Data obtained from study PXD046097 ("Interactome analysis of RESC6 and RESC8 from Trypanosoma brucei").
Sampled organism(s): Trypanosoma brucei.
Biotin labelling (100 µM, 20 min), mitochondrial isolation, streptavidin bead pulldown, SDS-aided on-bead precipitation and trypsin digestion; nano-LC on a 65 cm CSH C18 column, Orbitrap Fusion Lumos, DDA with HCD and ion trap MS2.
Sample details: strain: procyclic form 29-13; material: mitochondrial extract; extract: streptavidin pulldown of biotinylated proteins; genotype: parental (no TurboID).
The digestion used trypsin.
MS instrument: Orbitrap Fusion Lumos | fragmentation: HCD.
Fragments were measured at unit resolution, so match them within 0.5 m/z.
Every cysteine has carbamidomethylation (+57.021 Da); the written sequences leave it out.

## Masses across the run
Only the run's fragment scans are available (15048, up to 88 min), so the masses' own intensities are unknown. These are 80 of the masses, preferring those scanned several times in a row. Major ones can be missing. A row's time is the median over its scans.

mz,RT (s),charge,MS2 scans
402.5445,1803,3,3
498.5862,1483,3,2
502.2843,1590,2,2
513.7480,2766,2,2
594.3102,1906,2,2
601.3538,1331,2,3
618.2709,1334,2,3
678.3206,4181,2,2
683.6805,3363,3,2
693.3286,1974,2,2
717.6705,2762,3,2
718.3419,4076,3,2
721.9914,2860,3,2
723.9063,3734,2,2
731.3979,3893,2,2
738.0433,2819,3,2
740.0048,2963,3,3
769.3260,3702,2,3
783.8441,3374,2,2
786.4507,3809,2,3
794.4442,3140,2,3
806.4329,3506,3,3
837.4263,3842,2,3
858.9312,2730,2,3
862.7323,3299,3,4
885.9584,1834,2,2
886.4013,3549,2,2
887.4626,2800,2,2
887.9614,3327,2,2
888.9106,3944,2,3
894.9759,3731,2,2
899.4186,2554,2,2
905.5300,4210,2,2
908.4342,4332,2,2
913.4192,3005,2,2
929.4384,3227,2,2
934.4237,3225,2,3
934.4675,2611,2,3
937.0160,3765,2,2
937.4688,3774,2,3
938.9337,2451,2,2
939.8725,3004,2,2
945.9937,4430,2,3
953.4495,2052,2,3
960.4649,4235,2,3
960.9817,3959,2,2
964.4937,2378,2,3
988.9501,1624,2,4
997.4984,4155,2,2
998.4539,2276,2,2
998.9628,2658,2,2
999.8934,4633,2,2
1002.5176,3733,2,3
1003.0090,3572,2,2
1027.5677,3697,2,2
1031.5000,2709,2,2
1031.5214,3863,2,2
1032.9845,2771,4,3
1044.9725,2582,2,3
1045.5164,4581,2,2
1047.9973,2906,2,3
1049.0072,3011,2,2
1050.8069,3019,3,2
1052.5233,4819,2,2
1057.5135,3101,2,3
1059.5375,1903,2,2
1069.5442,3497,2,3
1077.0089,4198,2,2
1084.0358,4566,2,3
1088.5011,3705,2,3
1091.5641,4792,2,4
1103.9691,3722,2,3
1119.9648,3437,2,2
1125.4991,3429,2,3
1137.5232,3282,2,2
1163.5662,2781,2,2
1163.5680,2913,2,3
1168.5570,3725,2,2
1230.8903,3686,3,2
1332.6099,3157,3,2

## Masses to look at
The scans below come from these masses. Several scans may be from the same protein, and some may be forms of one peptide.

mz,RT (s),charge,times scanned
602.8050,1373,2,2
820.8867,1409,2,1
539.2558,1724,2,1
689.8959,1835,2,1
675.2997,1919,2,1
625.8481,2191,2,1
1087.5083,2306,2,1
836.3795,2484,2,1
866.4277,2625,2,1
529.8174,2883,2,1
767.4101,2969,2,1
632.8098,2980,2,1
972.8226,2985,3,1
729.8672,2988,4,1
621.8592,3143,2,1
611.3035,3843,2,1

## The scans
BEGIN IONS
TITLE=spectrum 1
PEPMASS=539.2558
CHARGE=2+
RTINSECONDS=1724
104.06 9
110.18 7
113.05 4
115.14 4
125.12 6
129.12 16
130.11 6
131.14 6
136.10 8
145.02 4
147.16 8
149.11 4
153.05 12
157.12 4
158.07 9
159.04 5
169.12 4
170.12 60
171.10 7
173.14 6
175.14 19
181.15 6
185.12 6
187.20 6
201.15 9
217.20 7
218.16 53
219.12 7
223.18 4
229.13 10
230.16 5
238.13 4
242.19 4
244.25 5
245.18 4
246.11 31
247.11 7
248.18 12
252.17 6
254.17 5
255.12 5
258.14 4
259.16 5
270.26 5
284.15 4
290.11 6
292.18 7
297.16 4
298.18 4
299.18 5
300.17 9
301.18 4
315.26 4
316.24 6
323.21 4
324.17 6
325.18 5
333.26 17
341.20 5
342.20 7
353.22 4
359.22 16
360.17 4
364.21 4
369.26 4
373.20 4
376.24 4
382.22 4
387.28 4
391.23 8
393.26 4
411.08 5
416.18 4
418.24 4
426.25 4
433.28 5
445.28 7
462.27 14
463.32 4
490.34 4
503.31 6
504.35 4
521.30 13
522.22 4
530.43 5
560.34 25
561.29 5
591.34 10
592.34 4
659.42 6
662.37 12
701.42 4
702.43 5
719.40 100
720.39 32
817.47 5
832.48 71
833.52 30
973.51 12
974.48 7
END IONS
Top candidate: NMLGAEEGTR, probability 99%
Protein: Paraflagellar rod protein (Tb03.5L5.480, Q580U4)
Fragment annotation: 719.40: y7, 832.48: y8, 218.16: a2, 720.39: y7 isotope, 246.11: b2, 833.52: y8 isotope, 175.14: y1, 333.26: y3, 359.22: b3, 462.27: y4, 662.37: y6, 591.34: y5, 229.13: b2-17, 158.07: y1-17, 104.06: imm M, 445.28: y4-17, 342.20: b3-17, 316.24: y3-17, 341.20: b3-18, 259.16: y2-17, 157.12: y1-18, 416.18: b4, 360.17: b3 isotope, 463.32: y4 isotope, 315.26: y3-18, 701.42: y7-18, 592.34: y5 isotope

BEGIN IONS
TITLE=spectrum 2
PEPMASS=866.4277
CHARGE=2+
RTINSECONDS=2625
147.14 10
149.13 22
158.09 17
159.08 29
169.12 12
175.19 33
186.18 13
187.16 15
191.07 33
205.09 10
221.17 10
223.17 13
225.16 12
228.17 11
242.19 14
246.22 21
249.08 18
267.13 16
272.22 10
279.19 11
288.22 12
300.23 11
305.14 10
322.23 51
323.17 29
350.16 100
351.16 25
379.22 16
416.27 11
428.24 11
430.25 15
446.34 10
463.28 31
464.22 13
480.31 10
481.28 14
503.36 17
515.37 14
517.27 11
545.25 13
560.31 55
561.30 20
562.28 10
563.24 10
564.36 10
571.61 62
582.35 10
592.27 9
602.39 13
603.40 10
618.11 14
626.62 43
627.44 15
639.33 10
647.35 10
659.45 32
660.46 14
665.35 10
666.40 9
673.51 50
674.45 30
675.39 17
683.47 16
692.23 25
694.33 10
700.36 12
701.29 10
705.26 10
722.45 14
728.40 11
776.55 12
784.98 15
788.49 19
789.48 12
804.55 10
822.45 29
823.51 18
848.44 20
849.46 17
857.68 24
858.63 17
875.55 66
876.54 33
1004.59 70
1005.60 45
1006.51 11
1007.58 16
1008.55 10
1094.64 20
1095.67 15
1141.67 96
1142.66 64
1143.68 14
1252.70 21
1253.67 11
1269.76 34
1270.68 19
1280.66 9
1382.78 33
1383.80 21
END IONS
Top candidate: YWLQHESDASVQLR, probability 99%
Protein: Paraflagellar rod protein (Tb03.5L5.480, Q580U4)
Fragment annotation: 350.16: b2, 1141.67: y10, 1004.59: y9, 875.55: y8, 1142.66: y10 isotope, 571.61: y10^2, 322.23: a2, 673.51: y6, 1005.60: y9 isotope, 1269.76: y11, 876.54: y8 isotope, 175.19: y1, 1382.78: y12, 463.28: b3, 159.08: imm W, 351.16: b2 isotope, 857.68: precursor-18^2, 1383.80: y12 isotope, 1252.70: y11-17, 1270.68: y11 isotope, 788.49: y7, 784.98: y13^2, 515.37: y4, 464.22: b3 isotope, 602.39: y5, 789.48: y7 isotope, 288.22: y2, 700.36: a5, 728.40: b5, 1253.67: y11-17 isotope, 416.27: y3

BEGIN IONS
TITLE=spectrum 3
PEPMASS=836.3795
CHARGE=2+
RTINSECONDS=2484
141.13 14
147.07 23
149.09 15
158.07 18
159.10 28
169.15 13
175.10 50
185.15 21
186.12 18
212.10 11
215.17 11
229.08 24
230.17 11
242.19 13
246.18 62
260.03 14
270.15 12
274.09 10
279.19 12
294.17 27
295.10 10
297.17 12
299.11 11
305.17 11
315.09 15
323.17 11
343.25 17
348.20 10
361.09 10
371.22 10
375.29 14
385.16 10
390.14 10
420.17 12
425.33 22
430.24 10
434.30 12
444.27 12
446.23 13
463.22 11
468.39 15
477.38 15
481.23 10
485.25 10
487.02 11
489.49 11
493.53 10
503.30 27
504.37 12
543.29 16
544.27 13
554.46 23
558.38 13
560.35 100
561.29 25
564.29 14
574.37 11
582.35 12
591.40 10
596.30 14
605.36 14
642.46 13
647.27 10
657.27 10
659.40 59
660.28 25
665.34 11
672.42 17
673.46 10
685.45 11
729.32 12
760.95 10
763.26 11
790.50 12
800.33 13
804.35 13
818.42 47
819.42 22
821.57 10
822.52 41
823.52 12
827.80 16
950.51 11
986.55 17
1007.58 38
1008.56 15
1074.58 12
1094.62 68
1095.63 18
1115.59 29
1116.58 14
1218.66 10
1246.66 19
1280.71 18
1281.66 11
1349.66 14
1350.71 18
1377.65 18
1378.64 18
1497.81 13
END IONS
Top candidate: GRSELEGQEEMMFK at M+1, probability 75%
Protein: Paraflagellar rod protein (Tb03.5L5.480, Q580U4), if the peptide is right
Fragment annotation: 1115.59: b10, 294.17: y2, 147.07: y1, 425.33: y3, 1246.66: b11, 1377.65: b12, 1378.64: b12 isotope, 672.42: b6, 986.55: b9, 543.29: b5, 1116.58: b10 isotope, 729.32: b7 or y12^2, 685.45: y5, 430.24: b4

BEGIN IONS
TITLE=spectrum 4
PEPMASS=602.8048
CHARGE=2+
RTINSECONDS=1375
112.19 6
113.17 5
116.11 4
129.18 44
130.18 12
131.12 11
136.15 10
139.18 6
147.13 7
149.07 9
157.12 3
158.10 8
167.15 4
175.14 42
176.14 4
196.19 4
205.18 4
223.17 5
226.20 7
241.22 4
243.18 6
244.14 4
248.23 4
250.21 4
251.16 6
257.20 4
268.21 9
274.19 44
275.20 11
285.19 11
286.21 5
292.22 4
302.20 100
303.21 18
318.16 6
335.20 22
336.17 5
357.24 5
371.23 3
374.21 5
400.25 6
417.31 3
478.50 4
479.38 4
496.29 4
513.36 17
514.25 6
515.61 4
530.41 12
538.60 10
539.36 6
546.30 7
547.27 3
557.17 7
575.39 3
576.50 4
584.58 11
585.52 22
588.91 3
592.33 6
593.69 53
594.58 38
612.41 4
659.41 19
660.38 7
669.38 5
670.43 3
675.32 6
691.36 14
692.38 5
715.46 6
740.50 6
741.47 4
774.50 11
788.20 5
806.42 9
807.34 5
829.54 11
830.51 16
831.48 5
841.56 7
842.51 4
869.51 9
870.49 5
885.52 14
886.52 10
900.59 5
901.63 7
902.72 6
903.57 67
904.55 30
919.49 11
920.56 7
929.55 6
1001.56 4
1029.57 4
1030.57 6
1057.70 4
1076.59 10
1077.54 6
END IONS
Top candidate: QRIDVQECR at M+1, probability 99%
Protein: Paraflagellar rod protein (Tb03.5L5.480, Q580U4)
Fragment annotation: 593.69: precursor-18^2, 175.14: y1, 335.20: y2, 513.36: b4, 691.36: y5, 919.49: y7, 285.19: b2, 538.60: y8^2, 268.21: b2-17, 806.42: y6, 869.51: b7, 158.10: y1-17, 920.56: y7 isotope, 592.33: y4, 514.25: b4 isotope, 318.16: y2-17, 740.50: b6, 870.49: b7 isotope, 692.38: y5 isotope, 807.34: y6 isotope, 612.41: b5, 1029.57: b8, 496.29: b4-17, 257.20: a2, 1001.56: a8, 157.12: y1-18

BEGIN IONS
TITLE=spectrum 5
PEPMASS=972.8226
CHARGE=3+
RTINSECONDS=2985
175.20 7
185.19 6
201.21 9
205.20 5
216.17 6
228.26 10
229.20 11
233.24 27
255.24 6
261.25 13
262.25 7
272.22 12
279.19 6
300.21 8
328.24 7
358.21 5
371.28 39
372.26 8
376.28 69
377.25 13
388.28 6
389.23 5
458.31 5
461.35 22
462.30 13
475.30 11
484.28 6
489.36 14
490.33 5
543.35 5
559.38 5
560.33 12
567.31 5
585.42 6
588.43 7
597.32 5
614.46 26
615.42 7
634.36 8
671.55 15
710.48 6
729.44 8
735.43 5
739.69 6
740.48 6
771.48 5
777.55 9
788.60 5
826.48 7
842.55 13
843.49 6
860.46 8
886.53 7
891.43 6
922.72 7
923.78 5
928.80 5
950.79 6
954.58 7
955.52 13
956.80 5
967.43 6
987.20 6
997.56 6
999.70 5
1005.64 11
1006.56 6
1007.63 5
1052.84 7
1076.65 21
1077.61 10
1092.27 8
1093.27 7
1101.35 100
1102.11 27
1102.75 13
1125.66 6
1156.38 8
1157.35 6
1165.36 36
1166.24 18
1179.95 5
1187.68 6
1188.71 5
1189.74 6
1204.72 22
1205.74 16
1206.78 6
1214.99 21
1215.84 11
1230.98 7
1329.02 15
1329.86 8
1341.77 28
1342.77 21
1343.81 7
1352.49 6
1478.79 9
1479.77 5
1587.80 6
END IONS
Top candidate: FIDIVKPMEYTTHHQAYLDQDVPR, probability 99%
Protein: Paraflagellar rod protein (Tb03.5L5.480, Q580U4)
Fragment annotation: 1101.35: y18^2, 376.28: b3, 371.28: y3, 1165.36: y19^2, 1341.77: y11, 233.24: a2, 614.46: y5, 1204.72: y10, 461.35: a4, 1342.77: y11 isotope, 1214.99: y20^2, 1076.65: y9, 1205.74: y10 isotope, 1329.02: y22^2, 671.55: y11^2, 489.36: b4, 842.55: y7, 261.25: b2, 377.25: b3 isotope, 272.22: y2, 1005.64: y8, 1077.61: y9 isotope, 1478.79: y12, 372.26: y3 isotope, 1092.27: y18-18^2, 729.44: y6, 615.42: y5 isotope, 922.72: y15^2, 175.20: y1, 588.43: b5, 1187.68: y10-17, 843.49: y7 isotope, 255.24: y2-17, 1006.56: y8 isotope, 987.20: y16^2, 490.33: b4 isotope, 956.80: b16^2, 1188.71: y10-17 isotope, 1479.77: y12 isotope, 788.60: b13^2

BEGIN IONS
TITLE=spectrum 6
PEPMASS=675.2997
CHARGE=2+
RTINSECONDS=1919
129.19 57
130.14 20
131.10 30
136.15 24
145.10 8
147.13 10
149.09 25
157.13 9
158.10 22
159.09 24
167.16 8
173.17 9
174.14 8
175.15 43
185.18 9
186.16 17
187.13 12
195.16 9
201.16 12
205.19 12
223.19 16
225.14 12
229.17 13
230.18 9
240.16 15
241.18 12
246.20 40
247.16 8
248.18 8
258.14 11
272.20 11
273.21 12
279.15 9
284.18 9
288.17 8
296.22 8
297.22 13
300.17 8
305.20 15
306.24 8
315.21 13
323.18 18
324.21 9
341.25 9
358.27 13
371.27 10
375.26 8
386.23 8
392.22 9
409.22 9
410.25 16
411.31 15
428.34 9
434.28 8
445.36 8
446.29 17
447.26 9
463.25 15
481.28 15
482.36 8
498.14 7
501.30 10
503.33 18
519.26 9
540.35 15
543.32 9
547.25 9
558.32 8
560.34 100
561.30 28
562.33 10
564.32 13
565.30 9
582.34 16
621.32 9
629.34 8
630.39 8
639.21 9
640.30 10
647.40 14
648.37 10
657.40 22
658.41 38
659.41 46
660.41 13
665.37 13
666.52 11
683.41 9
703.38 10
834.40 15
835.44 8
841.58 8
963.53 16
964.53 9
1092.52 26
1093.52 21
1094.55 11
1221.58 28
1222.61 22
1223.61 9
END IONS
Top candidate: KEEEMYMYAR, probability 99%
Protein: Paraflagellar rod protein (Tb03.5L5.480, Q580U4)
Fragment annotation: 175.15: y1, 246.20: y2, 1221.58: y9, 1092.52: y8, 136.15: imm Y, 158.10: y1-17, 1222.61: y9 isotope, 1093.52: y8 isotope, 963.53: y7, 834.40: y6, 240.16: b2-18, 540.35: y4, 647.40: b5, 229.17: y2-17, 258.14: b2, 703.38: y5, 157.13: y1-18, 964.53: y7 isotope, 392.22: y3-17, 409.22: y3, 835.44: y6 isotope, 629.34: b5-18, 498.14: b4-18

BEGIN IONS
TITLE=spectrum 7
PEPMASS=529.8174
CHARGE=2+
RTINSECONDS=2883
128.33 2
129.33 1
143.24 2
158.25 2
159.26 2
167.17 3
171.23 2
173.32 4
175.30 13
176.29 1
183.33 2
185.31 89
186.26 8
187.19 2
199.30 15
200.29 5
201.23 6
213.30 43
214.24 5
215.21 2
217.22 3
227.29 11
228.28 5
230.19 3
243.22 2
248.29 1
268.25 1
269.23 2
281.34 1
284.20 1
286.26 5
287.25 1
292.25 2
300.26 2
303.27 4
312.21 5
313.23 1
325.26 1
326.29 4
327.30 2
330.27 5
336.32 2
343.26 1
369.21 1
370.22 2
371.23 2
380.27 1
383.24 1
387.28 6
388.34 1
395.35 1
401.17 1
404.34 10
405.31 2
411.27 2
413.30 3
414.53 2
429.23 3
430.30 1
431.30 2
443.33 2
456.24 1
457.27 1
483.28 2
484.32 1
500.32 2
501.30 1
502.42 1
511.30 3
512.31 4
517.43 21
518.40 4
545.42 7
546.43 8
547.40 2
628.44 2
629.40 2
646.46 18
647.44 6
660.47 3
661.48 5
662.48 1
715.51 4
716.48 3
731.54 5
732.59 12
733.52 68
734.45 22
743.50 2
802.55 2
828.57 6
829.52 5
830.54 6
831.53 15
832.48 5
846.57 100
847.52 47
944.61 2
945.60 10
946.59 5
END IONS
Top candidate: LVLSELTQR, probability 99%
Protein: Paraflagellar rod protein (Tb03.5L5.480, Q580U4)
Fragment annotation: 846.57: y7, 185.31: a2, 733.52: y6, 847.52: y7 isotope, 213.30: b2, 734.45: y6 isotope, 517.43: y4, 646.46: y5, 175.30: y1, 404.34: y3, 945.60: y8, 387.28: y3-17, 828.57: y7-18, 647.44: y5 isotope, 286.26: y2-17, 946.59: y8 isotope, 518.40: y4 isotope, 303.27: y2, 715.51: y6-18, 326.29: b3, 413.30: b4, 405.31: y3 isotope, 500.32: y4-17, 158.25: y1-17, 388.34: y3-17 isotope

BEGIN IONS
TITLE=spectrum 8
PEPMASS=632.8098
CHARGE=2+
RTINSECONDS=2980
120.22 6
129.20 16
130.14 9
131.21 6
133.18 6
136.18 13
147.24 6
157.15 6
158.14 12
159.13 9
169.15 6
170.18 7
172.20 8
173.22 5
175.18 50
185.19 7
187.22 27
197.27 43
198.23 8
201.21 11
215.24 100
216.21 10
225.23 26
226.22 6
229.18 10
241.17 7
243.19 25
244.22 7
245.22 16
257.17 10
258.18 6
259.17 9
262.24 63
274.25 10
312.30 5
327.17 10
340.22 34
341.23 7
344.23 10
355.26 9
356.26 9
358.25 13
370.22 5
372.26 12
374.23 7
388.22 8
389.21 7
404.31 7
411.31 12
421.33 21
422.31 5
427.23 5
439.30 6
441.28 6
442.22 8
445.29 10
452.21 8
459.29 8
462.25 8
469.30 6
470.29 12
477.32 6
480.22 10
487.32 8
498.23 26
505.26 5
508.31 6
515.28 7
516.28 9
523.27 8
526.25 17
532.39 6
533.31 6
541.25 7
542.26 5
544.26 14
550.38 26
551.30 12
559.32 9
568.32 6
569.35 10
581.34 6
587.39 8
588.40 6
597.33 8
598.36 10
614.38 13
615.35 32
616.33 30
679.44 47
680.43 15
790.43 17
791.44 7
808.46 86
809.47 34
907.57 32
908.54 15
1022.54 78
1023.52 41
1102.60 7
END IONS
Top candidate: EIDVEEEFVR, probability 99%
Protein: Paraflagellar rod protein (Tb03.5L5.480, Q580U4)
Fragment annotation: 215.24: a2, 808.46: y6, 1022.54: y8, 175.18: y1, 679.44: y5, 1023.52: y8 isotope, 809.47: y6 isotope, 340.22: b3-18 or y5^2, 907.57: y7, 225.23: b2-18, 550.38: y4, 243.19: b2, 421.33: y3, 790.43: y6-18, 908.54: y7 isotope, 680.43: y5 isotope, 358.25: b3, 158.14: y1-17, 551.30: y4 isotope, 274.25: y2, 404.31: y3-17, 439.30: b4-18, 120.22: imm F, 157.15: y1-18, 533.31: y4-17, 532.39: y4-18, 422.31: y3 isotope

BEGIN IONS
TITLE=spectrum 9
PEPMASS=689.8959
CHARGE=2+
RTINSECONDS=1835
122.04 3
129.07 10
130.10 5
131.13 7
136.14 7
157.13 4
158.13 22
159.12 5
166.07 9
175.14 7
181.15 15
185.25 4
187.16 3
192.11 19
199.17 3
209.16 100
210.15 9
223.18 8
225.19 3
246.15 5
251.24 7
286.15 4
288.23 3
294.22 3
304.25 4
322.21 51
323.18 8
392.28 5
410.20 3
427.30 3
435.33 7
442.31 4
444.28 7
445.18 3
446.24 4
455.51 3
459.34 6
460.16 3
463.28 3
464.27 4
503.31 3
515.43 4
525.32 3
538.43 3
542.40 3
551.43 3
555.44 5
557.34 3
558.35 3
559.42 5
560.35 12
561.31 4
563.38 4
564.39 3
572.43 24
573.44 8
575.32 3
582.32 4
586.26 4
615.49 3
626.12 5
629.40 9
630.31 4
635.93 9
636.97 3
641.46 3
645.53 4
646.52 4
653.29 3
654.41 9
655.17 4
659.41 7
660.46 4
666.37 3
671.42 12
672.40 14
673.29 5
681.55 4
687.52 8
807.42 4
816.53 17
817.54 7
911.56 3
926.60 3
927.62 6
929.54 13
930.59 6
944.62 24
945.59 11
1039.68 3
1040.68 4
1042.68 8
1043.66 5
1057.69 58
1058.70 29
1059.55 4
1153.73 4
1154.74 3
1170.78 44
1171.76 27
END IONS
Top candidate: AHILQEDIGVRK, probability 99%
Protein: Paraflagellar rod protein (Tb03.5L5.480, Q580U4)
Fragment annotation: 209.16: b2, 1057.69: y9, 322.21: b3, 1170.78: y10, 1058.70: y9 isotope, 1171.76: y10 isotope, 572.43: y5, 944.62: y8, 192.11: b2-17, 816.53: y7, 181.15: a2, 945.59: y8 isotope, 129.07: y1-18, 654.41: y11^2, 687.52: y6, 573.44: y5 isotope, 435.33: b4, 817.54: y7 isotope, 459.34: y4, 555.44: y5-17, 1153.73: y10-17, 1040.68: y9-17, 807.42: b7, 563.38: b5, 442.31: y4-17, 304.25: b3-18, 1039.68: y9-18, 294.22: a3, 926.60: y8-18, 1154.74: y10-17 isotope

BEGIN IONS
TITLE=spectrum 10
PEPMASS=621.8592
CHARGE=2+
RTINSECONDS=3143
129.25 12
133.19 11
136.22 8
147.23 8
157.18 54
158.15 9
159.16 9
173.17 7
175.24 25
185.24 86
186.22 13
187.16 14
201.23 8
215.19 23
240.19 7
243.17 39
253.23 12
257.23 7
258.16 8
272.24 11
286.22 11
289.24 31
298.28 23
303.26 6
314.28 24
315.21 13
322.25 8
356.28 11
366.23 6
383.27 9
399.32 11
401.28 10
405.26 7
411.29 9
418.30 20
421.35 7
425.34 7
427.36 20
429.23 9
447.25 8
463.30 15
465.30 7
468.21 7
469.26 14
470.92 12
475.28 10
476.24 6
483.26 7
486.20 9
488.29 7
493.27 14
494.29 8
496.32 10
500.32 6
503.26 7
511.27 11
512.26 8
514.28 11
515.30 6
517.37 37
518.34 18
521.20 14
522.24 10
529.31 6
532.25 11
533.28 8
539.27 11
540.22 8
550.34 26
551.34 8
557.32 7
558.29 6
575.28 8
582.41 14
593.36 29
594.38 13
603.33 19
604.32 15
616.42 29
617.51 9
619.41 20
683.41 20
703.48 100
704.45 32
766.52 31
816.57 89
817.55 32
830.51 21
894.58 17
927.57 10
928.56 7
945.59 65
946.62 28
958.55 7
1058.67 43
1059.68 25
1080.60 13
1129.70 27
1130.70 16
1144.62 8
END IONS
Top candidate: IALELSVVENR, probability 99%
Protein: Paraflagellar rod protein (Tb03.5L5.480, Q580U4)
Fragment annotation: 703.48: y6, 816.57: y7, 185.24: b2, 945.59: y8, 157.18: a2, 1058.67: y9, 517.37: y4, 704.45: y6 isotope, 817.55: y7 isotope, 289.24: y2, 616.42: y5, 946.62: y8 isotope, 1129.70: y10, 1059.68: y9 isotope, 175.24: y1, 298.28: b3, 427.36: b4, 418.30: y3, 1130.70: y10 isotope, 272.24: y2-17, 399.32: a4, 927.57: y8-18, 401.28: y3-17, 617.51: y5 isotope, 500.32: y4-17

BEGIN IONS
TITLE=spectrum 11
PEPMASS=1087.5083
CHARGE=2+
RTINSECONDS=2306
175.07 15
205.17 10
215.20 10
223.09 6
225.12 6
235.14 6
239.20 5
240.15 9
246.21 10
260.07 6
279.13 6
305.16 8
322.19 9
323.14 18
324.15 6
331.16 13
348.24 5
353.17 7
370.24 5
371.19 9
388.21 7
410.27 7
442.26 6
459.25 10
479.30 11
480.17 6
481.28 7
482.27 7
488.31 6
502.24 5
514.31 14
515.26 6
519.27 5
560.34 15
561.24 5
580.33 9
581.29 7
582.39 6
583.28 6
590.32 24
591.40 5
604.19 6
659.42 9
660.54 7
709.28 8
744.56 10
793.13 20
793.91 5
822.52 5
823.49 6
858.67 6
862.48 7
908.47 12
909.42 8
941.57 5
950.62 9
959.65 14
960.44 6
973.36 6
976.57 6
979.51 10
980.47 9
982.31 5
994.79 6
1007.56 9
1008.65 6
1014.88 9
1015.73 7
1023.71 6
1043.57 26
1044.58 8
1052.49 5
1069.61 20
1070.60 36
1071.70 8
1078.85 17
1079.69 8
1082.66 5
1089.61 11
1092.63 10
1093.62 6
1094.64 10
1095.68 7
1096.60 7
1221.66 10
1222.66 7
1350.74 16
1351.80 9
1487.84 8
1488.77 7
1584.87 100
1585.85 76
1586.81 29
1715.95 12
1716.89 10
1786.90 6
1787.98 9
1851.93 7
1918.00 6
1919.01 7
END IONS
Top candidate: KQMAMPHEELAAQEEEFR, probability 99%
Protein: Paraflagellar rod protein (Tb03.5L5.480, Q580U4)
Fragment annotation: 1584.87: y13, 1585.85: y13 isotope, 590.32: b5, 793.13: y13^2, 1078.85: precursor-18^2, 1350.74: y11, 175.07: y1, 959.65: y16^2, 908.47: y7, 1715.95: y14, 1221.66: y10, 744.56: y12^2, 979.51: y8, 1092.63: y9, 459.25: b4, 1716.89: y14 isotope, 950.62: y16-18^2, 240.15: b2-17, 322.19: y2, 371.19: b3-17, 1351.80: y11 isotope, 580.33: y4, 659.42: a6, 305.16: y2-17, 1487.84: y12, 909.42: y7 isotope, 709.28: y5, 1222.66: y10 isotope, 1488.77: y12 isotope, 1919.01: y16 isotope, 862.48: b15^2, 388.21: b3, 1093.62: y9 isotope, 1023.71: y17^2, 1918.00: y16, 442.26: b4-17, 1786.90: y15, 858.67: y14^2, 370.24: b3-18, 239.20: b2-18, 591.40: b5 isotope, 1082.66: b9

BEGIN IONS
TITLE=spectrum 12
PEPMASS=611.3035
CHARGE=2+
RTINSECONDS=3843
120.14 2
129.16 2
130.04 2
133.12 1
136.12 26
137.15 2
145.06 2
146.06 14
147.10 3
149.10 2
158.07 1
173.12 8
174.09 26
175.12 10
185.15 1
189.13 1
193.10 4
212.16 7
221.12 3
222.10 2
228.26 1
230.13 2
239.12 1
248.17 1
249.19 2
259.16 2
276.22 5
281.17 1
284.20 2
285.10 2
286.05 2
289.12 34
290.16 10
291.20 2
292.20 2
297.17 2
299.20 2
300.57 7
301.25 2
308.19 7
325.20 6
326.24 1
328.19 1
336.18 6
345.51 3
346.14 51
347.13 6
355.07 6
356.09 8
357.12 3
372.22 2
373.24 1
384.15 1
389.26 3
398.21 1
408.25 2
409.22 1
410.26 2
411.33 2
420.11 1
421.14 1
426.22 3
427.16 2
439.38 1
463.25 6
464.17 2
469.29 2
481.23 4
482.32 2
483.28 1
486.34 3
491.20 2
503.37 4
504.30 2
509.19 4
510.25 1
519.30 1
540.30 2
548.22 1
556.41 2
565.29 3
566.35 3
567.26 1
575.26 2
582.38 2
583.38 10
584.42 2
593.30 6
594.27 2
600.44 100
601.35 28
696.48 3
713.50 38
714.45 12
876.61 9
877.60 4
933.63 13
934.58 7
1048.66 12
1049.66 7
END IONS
Top candidate: (+42.01)-MDGYLPNLTR, probability 99%
Protein: Paraflagellar rod protein (Tb03.5L5.480, Q580U4)
Fragment annotation: 600.44: y5, 346.14: b3, 713.50: y6, 289.12: b2, 601.35: y5 isotope, 136.12: imm Y, 174.09: b1, 146.06: a1, 933.63: y8, 714.45: y6 isotope, 1048.66: y9, 583.38: y5-17, 876.61: y7, 1049.66: y9 isotope, 934.58: y8 isotope, 276.22: y2, 877.60: y7 isotope, 481.23: a4, 509.19: b4, 503.37: y4, 486.34: y4-17, 389.26: y3, 696.48: y6-17, 584.42: y5-17 isotope, 259.16: y2-17, 372.22: y3-17, 504.30: y4 isotope, 510.25: b4 isotope

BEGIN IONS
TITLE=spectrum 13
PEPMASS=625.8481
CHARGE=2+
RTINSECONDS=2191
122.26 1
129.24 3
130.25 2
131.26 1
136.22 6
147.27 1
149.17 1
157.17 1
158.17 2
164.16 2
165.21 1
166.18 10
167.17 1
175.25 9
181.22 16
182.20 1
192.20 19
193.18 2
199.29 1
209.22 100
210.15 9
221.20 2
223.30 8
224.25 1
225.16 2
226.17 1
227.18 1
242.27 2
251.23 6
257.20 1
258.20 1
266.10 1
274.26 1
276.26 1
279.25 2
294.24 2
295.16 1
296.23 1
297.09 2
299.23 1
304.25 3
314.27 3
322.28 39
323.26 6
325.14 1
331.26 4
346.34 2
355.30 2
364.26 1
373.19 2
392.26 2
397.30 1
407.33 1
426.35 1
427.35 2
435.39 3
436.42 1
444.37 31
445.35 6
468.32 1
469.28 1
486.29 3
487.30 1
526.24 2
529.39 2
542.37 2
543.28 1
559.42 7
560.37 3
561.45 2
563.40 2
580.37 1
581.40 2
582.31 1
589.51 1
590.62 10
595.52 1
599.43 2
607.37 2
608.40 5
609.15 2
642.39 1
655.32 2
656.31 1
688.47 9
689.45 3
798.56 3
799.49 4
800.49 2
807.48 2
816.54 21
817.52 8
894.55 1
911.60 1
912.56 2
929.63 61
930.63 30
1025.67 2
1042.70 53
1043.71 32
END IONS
Relative to scan 9, this peptide measures about 128.10 Da lighter. Recurring here: that scan's b2, b3 and b4. Moved by the same mass: that scan's y4 to 331.26 (y3 here), y5 to 444.37 (y4 here), y6 to 559.42 (y5 here), y7 to 688.47 (y6 here), y8 to 816.54 (y7 here).
Top candidate: AHILQEDIGVR, probability 99%
Protein: Paraflagellar rod protein (Tb03.5L5.480, Q580U4)
Fragment annotation: 209.22: b2, 929.63: y8, 1042.70: y9, 322.28: b3, 1043.71: y9 isotope, 444.37: y4, 930.63: y8 isotope, 816.54: y7, 192.20: b2-17, 181.22: a2, 590.62: y10^2, 175.25: y1, 688.47: y6, 817.52: y7 isotope, 559.42: y5, 445.35: y4 isotope, 799.49: y7-17, 331.26: y3, 435.39: b4, 560.37: y5 isotope, 304.25: b3-18, 689.45: y6 isotope, 798.56: y7-18, 314.27: y3-17, 427.35: y4-17, 158.17: y1-17, 800.49: y7-17 isotope, 436.42: b4 isotope

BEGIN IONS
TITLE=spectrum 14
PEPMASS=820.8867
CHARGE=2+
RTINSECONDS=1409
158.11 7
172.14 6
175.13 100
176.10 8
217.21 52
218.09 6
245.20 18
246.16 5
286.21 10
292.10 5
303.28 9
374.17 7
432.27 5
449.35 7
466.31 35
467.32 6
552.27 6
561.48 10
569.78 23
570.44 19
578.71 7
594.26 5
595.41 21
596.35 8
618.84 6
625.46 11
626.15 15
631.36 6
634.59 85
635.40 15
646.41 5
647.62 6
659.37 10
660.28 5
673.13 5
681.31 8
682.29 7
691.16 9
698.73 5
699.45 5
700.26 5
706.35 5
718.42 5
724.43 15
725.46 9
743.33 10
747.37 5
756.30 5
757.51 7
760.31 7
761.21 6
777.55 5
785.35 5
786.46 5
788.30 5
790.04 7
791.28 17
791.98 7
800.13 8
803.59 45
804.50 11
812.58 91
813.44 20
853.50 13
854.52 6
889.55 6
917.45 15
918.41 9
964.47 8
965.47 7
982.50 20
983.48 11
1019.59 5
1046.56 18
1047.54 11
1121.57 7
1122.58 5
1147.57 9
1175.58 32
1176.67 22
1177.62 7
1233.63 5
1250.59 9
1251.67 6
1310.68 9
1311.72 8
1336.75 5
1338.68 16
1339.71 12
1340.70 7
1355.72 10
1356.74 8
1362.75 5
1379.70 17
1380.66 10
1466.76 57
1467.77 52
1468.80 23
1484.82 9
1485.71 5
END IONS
Top candidate: MIEEREEEEYKR, probability 99%
Protein: Paraflagellar rod protein (Tb03.5L5.480, Q580U4)
Fragment annotation: 175.13: y1, 634.59: y9^2, 1466.76: b11, 1467.77: b11 isotope, 217.21: a2, 466.31: y3, 1175.58: b9, 569.78: y8^2, 1176.67: b9 isotope, 595.41: y4, 982.50: y7, 245.20: b2, 1046.56: b8, 1379.70: y10-17, 1338.68: b10, 917.45: b7, 724.43: y5, 853.50: y6, 1339.71: b10 isotope, 983.48: y7 isotope, 1047.54: b8 isotope, 625.46: y9-18^2, 286.21: y2-17, 1380.66: y10-17 isotope, 659.37: b5, 918.41: b7 isotope, 1147.57: a9, 303.28: y2, 1250.59: y9-17, 964.47: y7-18, 596.35: y4 isotope, 449.35: y3-17, 158.11: y1-17, 374.17: b3, 1121.57: y8-17, 854.52: y6 isotope, 889.55: a7, 1251.67: y9-17 isotope, 467.32: y3 isotope, 631.36: a5, 1122.58: y8-17 isotope, 788.30: b6, 706.35: y5-18, 660.28: b5 isotope

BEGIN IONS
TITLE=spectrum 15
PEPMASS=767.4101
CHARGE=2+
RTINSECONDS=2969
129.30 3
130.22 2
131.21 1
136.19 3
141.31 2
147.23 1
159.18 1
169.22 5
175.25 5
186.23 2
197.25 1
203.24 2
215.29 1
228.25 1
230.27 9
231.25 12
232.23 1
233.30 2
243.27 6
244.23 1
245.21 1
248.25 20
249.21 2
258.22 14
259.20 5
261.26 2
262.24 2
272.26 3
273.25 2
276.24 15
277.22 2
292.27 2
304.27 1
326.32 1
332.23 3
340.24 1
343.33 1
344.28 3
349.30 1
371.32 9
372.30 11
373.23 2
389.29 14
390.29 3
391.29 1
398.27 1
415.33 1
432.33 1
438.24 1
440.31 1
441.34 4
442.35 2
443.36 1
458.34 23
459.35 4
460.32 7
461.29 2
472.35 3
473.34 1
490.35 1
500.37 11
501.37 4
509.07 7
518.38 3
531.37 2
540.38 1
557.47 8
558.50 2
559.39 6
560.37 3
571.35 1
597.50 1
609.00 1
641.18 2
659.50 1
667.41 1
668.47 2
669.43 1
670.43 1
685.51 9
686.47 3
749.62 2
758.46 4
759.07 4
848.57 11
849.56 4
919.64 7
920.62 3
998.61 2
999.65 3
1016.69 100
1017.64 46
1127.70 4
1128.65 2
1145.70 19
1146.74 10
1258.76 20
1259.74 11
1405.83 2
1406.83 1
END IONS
Top candidate: QFLEPAYQVPVSR, probability 99%
Protein: Paraflagellar rod protein (Tb03.5L5.480, Q580U4)
Fragment annotation: 1016.69: y9, 1017.64: y9 isotope, 458.34: y4, 1258.76: y11, 248.25: a2, 1145.70: y10, 276.24: b2, 258.22: b2-18, 389.29: b3, 500.37: b4-18, 848.57: y7, 1259.74: y11 isotope, 372.30: b3-17, 1146.74: y10 isotope, 371.32: b3-18, 685.51: y6, 557.47: y5, 919.64: y8, 509.07: y9^2, 460.32: y8^2, 175.25: y1, 758.46: precursor-18^2, 441.34: y4-17, 459.35: y4 isotope, 1127.70: y10-18, 390.29: b3 isotope, 344.28: y3-17, 136.19: imm Y, 518.38: b4, 999.65: y9-17, 686.47: b6, 920.62: y8 isotope, 262.24: y2, 558.50: y5 isotope, 373.23: b3-17 isotope, 442.35: y4-17 isotope

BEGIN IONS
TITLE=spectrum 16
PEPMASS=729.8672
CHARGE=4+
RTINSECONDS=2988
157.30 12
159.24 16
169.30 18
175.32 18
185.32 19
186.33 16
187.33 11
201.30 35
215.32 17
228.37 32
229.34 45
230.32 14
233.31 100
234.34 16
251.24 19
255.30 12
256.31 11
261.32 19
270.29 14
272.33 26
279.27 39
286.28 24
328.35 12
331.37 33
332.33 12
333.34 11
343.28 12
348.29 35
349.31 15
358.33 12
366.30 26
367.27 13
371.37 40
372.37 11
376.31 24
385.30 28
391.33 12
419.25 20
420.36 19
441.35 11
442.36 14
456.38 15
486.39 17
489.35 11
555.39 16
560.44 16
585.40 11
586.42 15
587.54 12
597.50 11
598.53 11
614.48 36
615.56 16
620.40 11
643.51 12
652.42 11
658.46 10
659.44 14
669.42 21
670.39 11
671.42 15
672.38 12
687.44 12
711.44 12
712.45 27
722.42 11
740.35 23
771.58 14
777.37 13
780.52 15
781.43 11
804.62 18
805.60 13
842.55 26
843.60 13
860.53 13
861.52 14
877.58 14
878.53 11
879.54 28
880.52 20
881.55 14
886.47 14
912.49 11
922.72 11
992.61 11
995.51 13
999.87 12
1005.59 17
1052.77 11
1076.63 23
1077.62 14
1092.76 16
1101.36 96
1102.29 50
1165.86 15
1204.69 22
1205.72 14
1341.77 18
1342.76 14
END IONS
The same neutral mass as scan 5, in a different charge state and at about the same time. Recurring here: that scan's y5, y7, y8, y9, y10, y11, y15^2 and y18^2.
Top candidate: FIDIVKPMEYTTHHQAYLDQDVPR, probability 99%
Protein: Paraflagellar rod protein (Tb03.5L5.480, Q580U4)
Fragment annotation: 233.31: a2, 1101.36: y18^2, 371.37: y3, 614.48: y5, 348.29: a3, 712.45: y6-17, 842.55: y7, 272.33: y2, 376.31: b3, 1076.63: y9, 1204.69: y10, 669.42: b11^2, 261.32: b2, 175.32: y1, 1341.77: y11, 1005.59: y8, 486.39: y4, 615.56: y5 isotope, 1342.76: y11 isotope, 1077.62: y9 isotope, 1205.72: y10 isotope, 843.60: y7 isotope, 358.33: b3-18, 372.37: y3 isotope, 1052.77: y17^2, 922.72: y15^2, 489.35: b4

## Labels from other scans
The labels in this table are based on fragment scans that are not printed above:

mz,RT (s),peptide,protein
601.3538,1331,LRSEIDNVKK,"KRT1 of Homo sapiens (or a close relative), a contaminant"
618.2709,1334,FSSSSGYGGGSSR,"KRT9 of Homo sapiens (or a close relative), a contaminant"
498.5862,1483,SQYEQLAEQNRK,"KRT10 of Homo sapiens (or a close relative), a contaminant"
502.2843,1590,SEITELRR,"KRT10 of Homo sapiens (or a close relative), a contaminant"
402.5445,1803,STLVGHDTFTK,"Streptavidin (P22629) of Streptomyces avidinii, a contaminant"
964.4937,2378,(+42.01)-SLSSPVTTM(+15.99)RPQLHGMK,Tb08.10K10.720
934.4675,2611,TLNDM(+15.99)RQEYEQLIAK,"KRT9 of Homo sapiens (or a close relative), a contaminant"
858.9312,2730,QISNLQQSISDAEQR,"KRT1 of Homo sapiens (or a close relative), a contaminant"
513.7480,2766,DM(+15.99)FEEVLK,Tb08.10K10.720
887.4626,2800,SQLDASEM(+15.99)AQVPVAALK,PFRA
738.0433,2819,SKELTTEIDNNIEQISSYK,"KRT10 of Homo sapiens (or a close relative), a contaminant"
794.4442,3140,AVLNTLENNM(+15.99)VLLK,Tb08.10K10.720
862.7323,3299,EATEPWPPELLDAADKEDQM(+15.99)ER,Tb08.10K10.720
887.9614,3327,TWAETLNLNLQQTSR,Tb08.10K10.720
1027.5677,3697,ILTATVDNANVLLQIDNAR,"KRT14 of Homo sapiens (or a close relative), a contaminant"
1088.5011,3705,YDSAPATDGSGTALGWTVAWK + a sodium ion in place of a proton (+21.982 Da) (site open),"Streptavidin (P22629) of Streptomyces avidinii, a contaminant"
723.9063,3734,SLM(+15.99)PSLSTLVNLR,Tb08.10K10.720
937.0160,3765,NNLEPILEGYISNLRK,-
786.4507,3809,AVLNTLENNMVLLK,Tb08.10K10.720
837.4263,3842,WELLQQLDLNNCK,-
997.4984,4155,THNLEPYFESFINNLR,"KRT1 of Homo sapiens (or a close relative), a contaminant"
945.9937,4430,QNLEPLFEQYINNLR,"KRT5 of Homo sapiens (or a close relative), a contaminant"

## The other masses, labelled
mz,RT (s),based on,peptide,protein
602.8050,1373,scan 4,QRIDVQECR at M+1,Tb03.5L5.480
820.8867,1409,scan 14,MIEEREEEEYKR,Tb03.5L5.480
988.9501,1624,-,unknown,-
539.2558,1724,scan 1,NMLGAEEGTR,Tb03.5L5.480
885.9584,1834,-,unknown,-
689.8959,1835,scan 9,AHILQEDIGVRK,Tb03.5L5.480
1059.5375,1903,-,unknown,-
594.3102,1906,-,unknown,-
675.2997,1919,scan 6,KEEEMYMYAR,Tb03.5L5.480
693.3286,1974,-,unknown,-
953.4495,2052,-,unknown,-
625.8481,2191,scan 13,AHILQEDIGVR,Tb03.5L5.480
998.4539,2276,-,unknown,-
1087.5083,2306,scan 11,KQMAMPHEELAAQEEEFR,Tb03.5L5.480
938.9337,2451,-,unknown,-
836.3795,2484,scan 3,GRSELEGQEEMMFK at M+1 (uncertain),"Tb03.5L5.480, if the peptide is right"
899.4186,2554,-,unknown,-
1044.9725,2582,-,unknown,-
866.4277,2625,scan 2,YWLQHESDASVQLR,Tb03.5L5.480
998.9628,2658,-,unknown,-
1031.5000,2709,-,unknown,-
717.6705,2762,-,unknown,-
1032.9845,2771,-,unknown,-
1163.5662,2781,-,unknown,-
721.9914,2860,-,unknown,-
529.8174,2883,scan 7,LVLSELTQR,Tb03.5L5.480
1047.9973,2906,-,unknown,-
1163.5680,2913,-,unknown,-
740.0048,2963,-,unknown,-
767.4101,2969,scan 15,QFLEPAYQVPVSR,Tb03.5L5.480
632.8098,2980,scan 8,EIDVEEEFVR,Tb03.5L5.480
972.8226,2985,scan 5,FIDIVKPMEYTTHHQAYLDQDVPR,Tb03.5L5.480
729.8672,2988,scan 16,FIDIVKPMEYTTHHQAYLDQDVPR,Tb03.5L5.480
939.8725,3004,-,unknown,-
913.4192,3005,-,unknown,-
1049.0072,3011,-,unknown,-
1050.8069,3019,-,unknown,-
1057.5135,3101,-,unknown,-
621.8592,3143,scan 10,IALELSVVENR,Tb03.5L5.480
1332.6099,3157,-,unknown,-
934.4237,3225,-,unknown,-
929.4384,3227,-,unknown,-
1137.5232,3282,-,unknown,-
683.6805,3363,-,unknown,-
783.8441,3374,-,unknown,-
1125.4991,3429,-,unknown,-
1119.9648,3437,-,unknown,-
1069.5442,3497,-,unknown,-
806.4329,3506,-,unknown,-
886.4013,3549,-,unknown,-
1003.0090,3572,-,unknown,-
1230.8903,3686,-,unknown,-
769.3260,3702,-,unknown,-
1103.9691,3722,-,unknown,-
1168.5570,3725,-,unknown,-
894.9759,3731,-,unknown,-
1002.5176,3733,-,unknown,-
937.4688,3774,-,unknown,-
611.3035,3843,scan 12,(+42.01)-MDGYLPNLTR,Tb03.5L5.480
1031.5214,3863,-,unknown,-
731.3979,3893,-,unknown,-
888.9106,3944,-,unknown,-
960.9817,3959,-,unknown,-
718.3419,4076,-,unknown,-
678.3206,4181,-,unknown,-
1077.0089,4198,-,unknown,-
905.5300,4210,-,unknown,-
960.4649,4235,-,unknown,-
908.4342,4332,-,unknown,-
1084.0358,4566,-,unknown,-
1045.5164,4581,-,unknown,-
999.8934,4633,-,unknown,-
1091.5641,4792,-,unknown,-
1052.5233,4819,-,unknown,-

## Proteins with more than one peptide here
- Scans 1, 2, 4, 5, 6, 7, 8, 9, 10, 11, 12, 13, 14, 15 and 16: 14 peptides of Paraflagellar rod protein (Tb03.5L5.480, Q580U4). These scans cover residues 1-10, 52-64, 172-185, 316-327, 379-406, 435-446, 618-627, 707-716, 873-881, 899-909, 1010-1018 and 1030-1053 of its 2128 residues. Scan 3 may belong here too.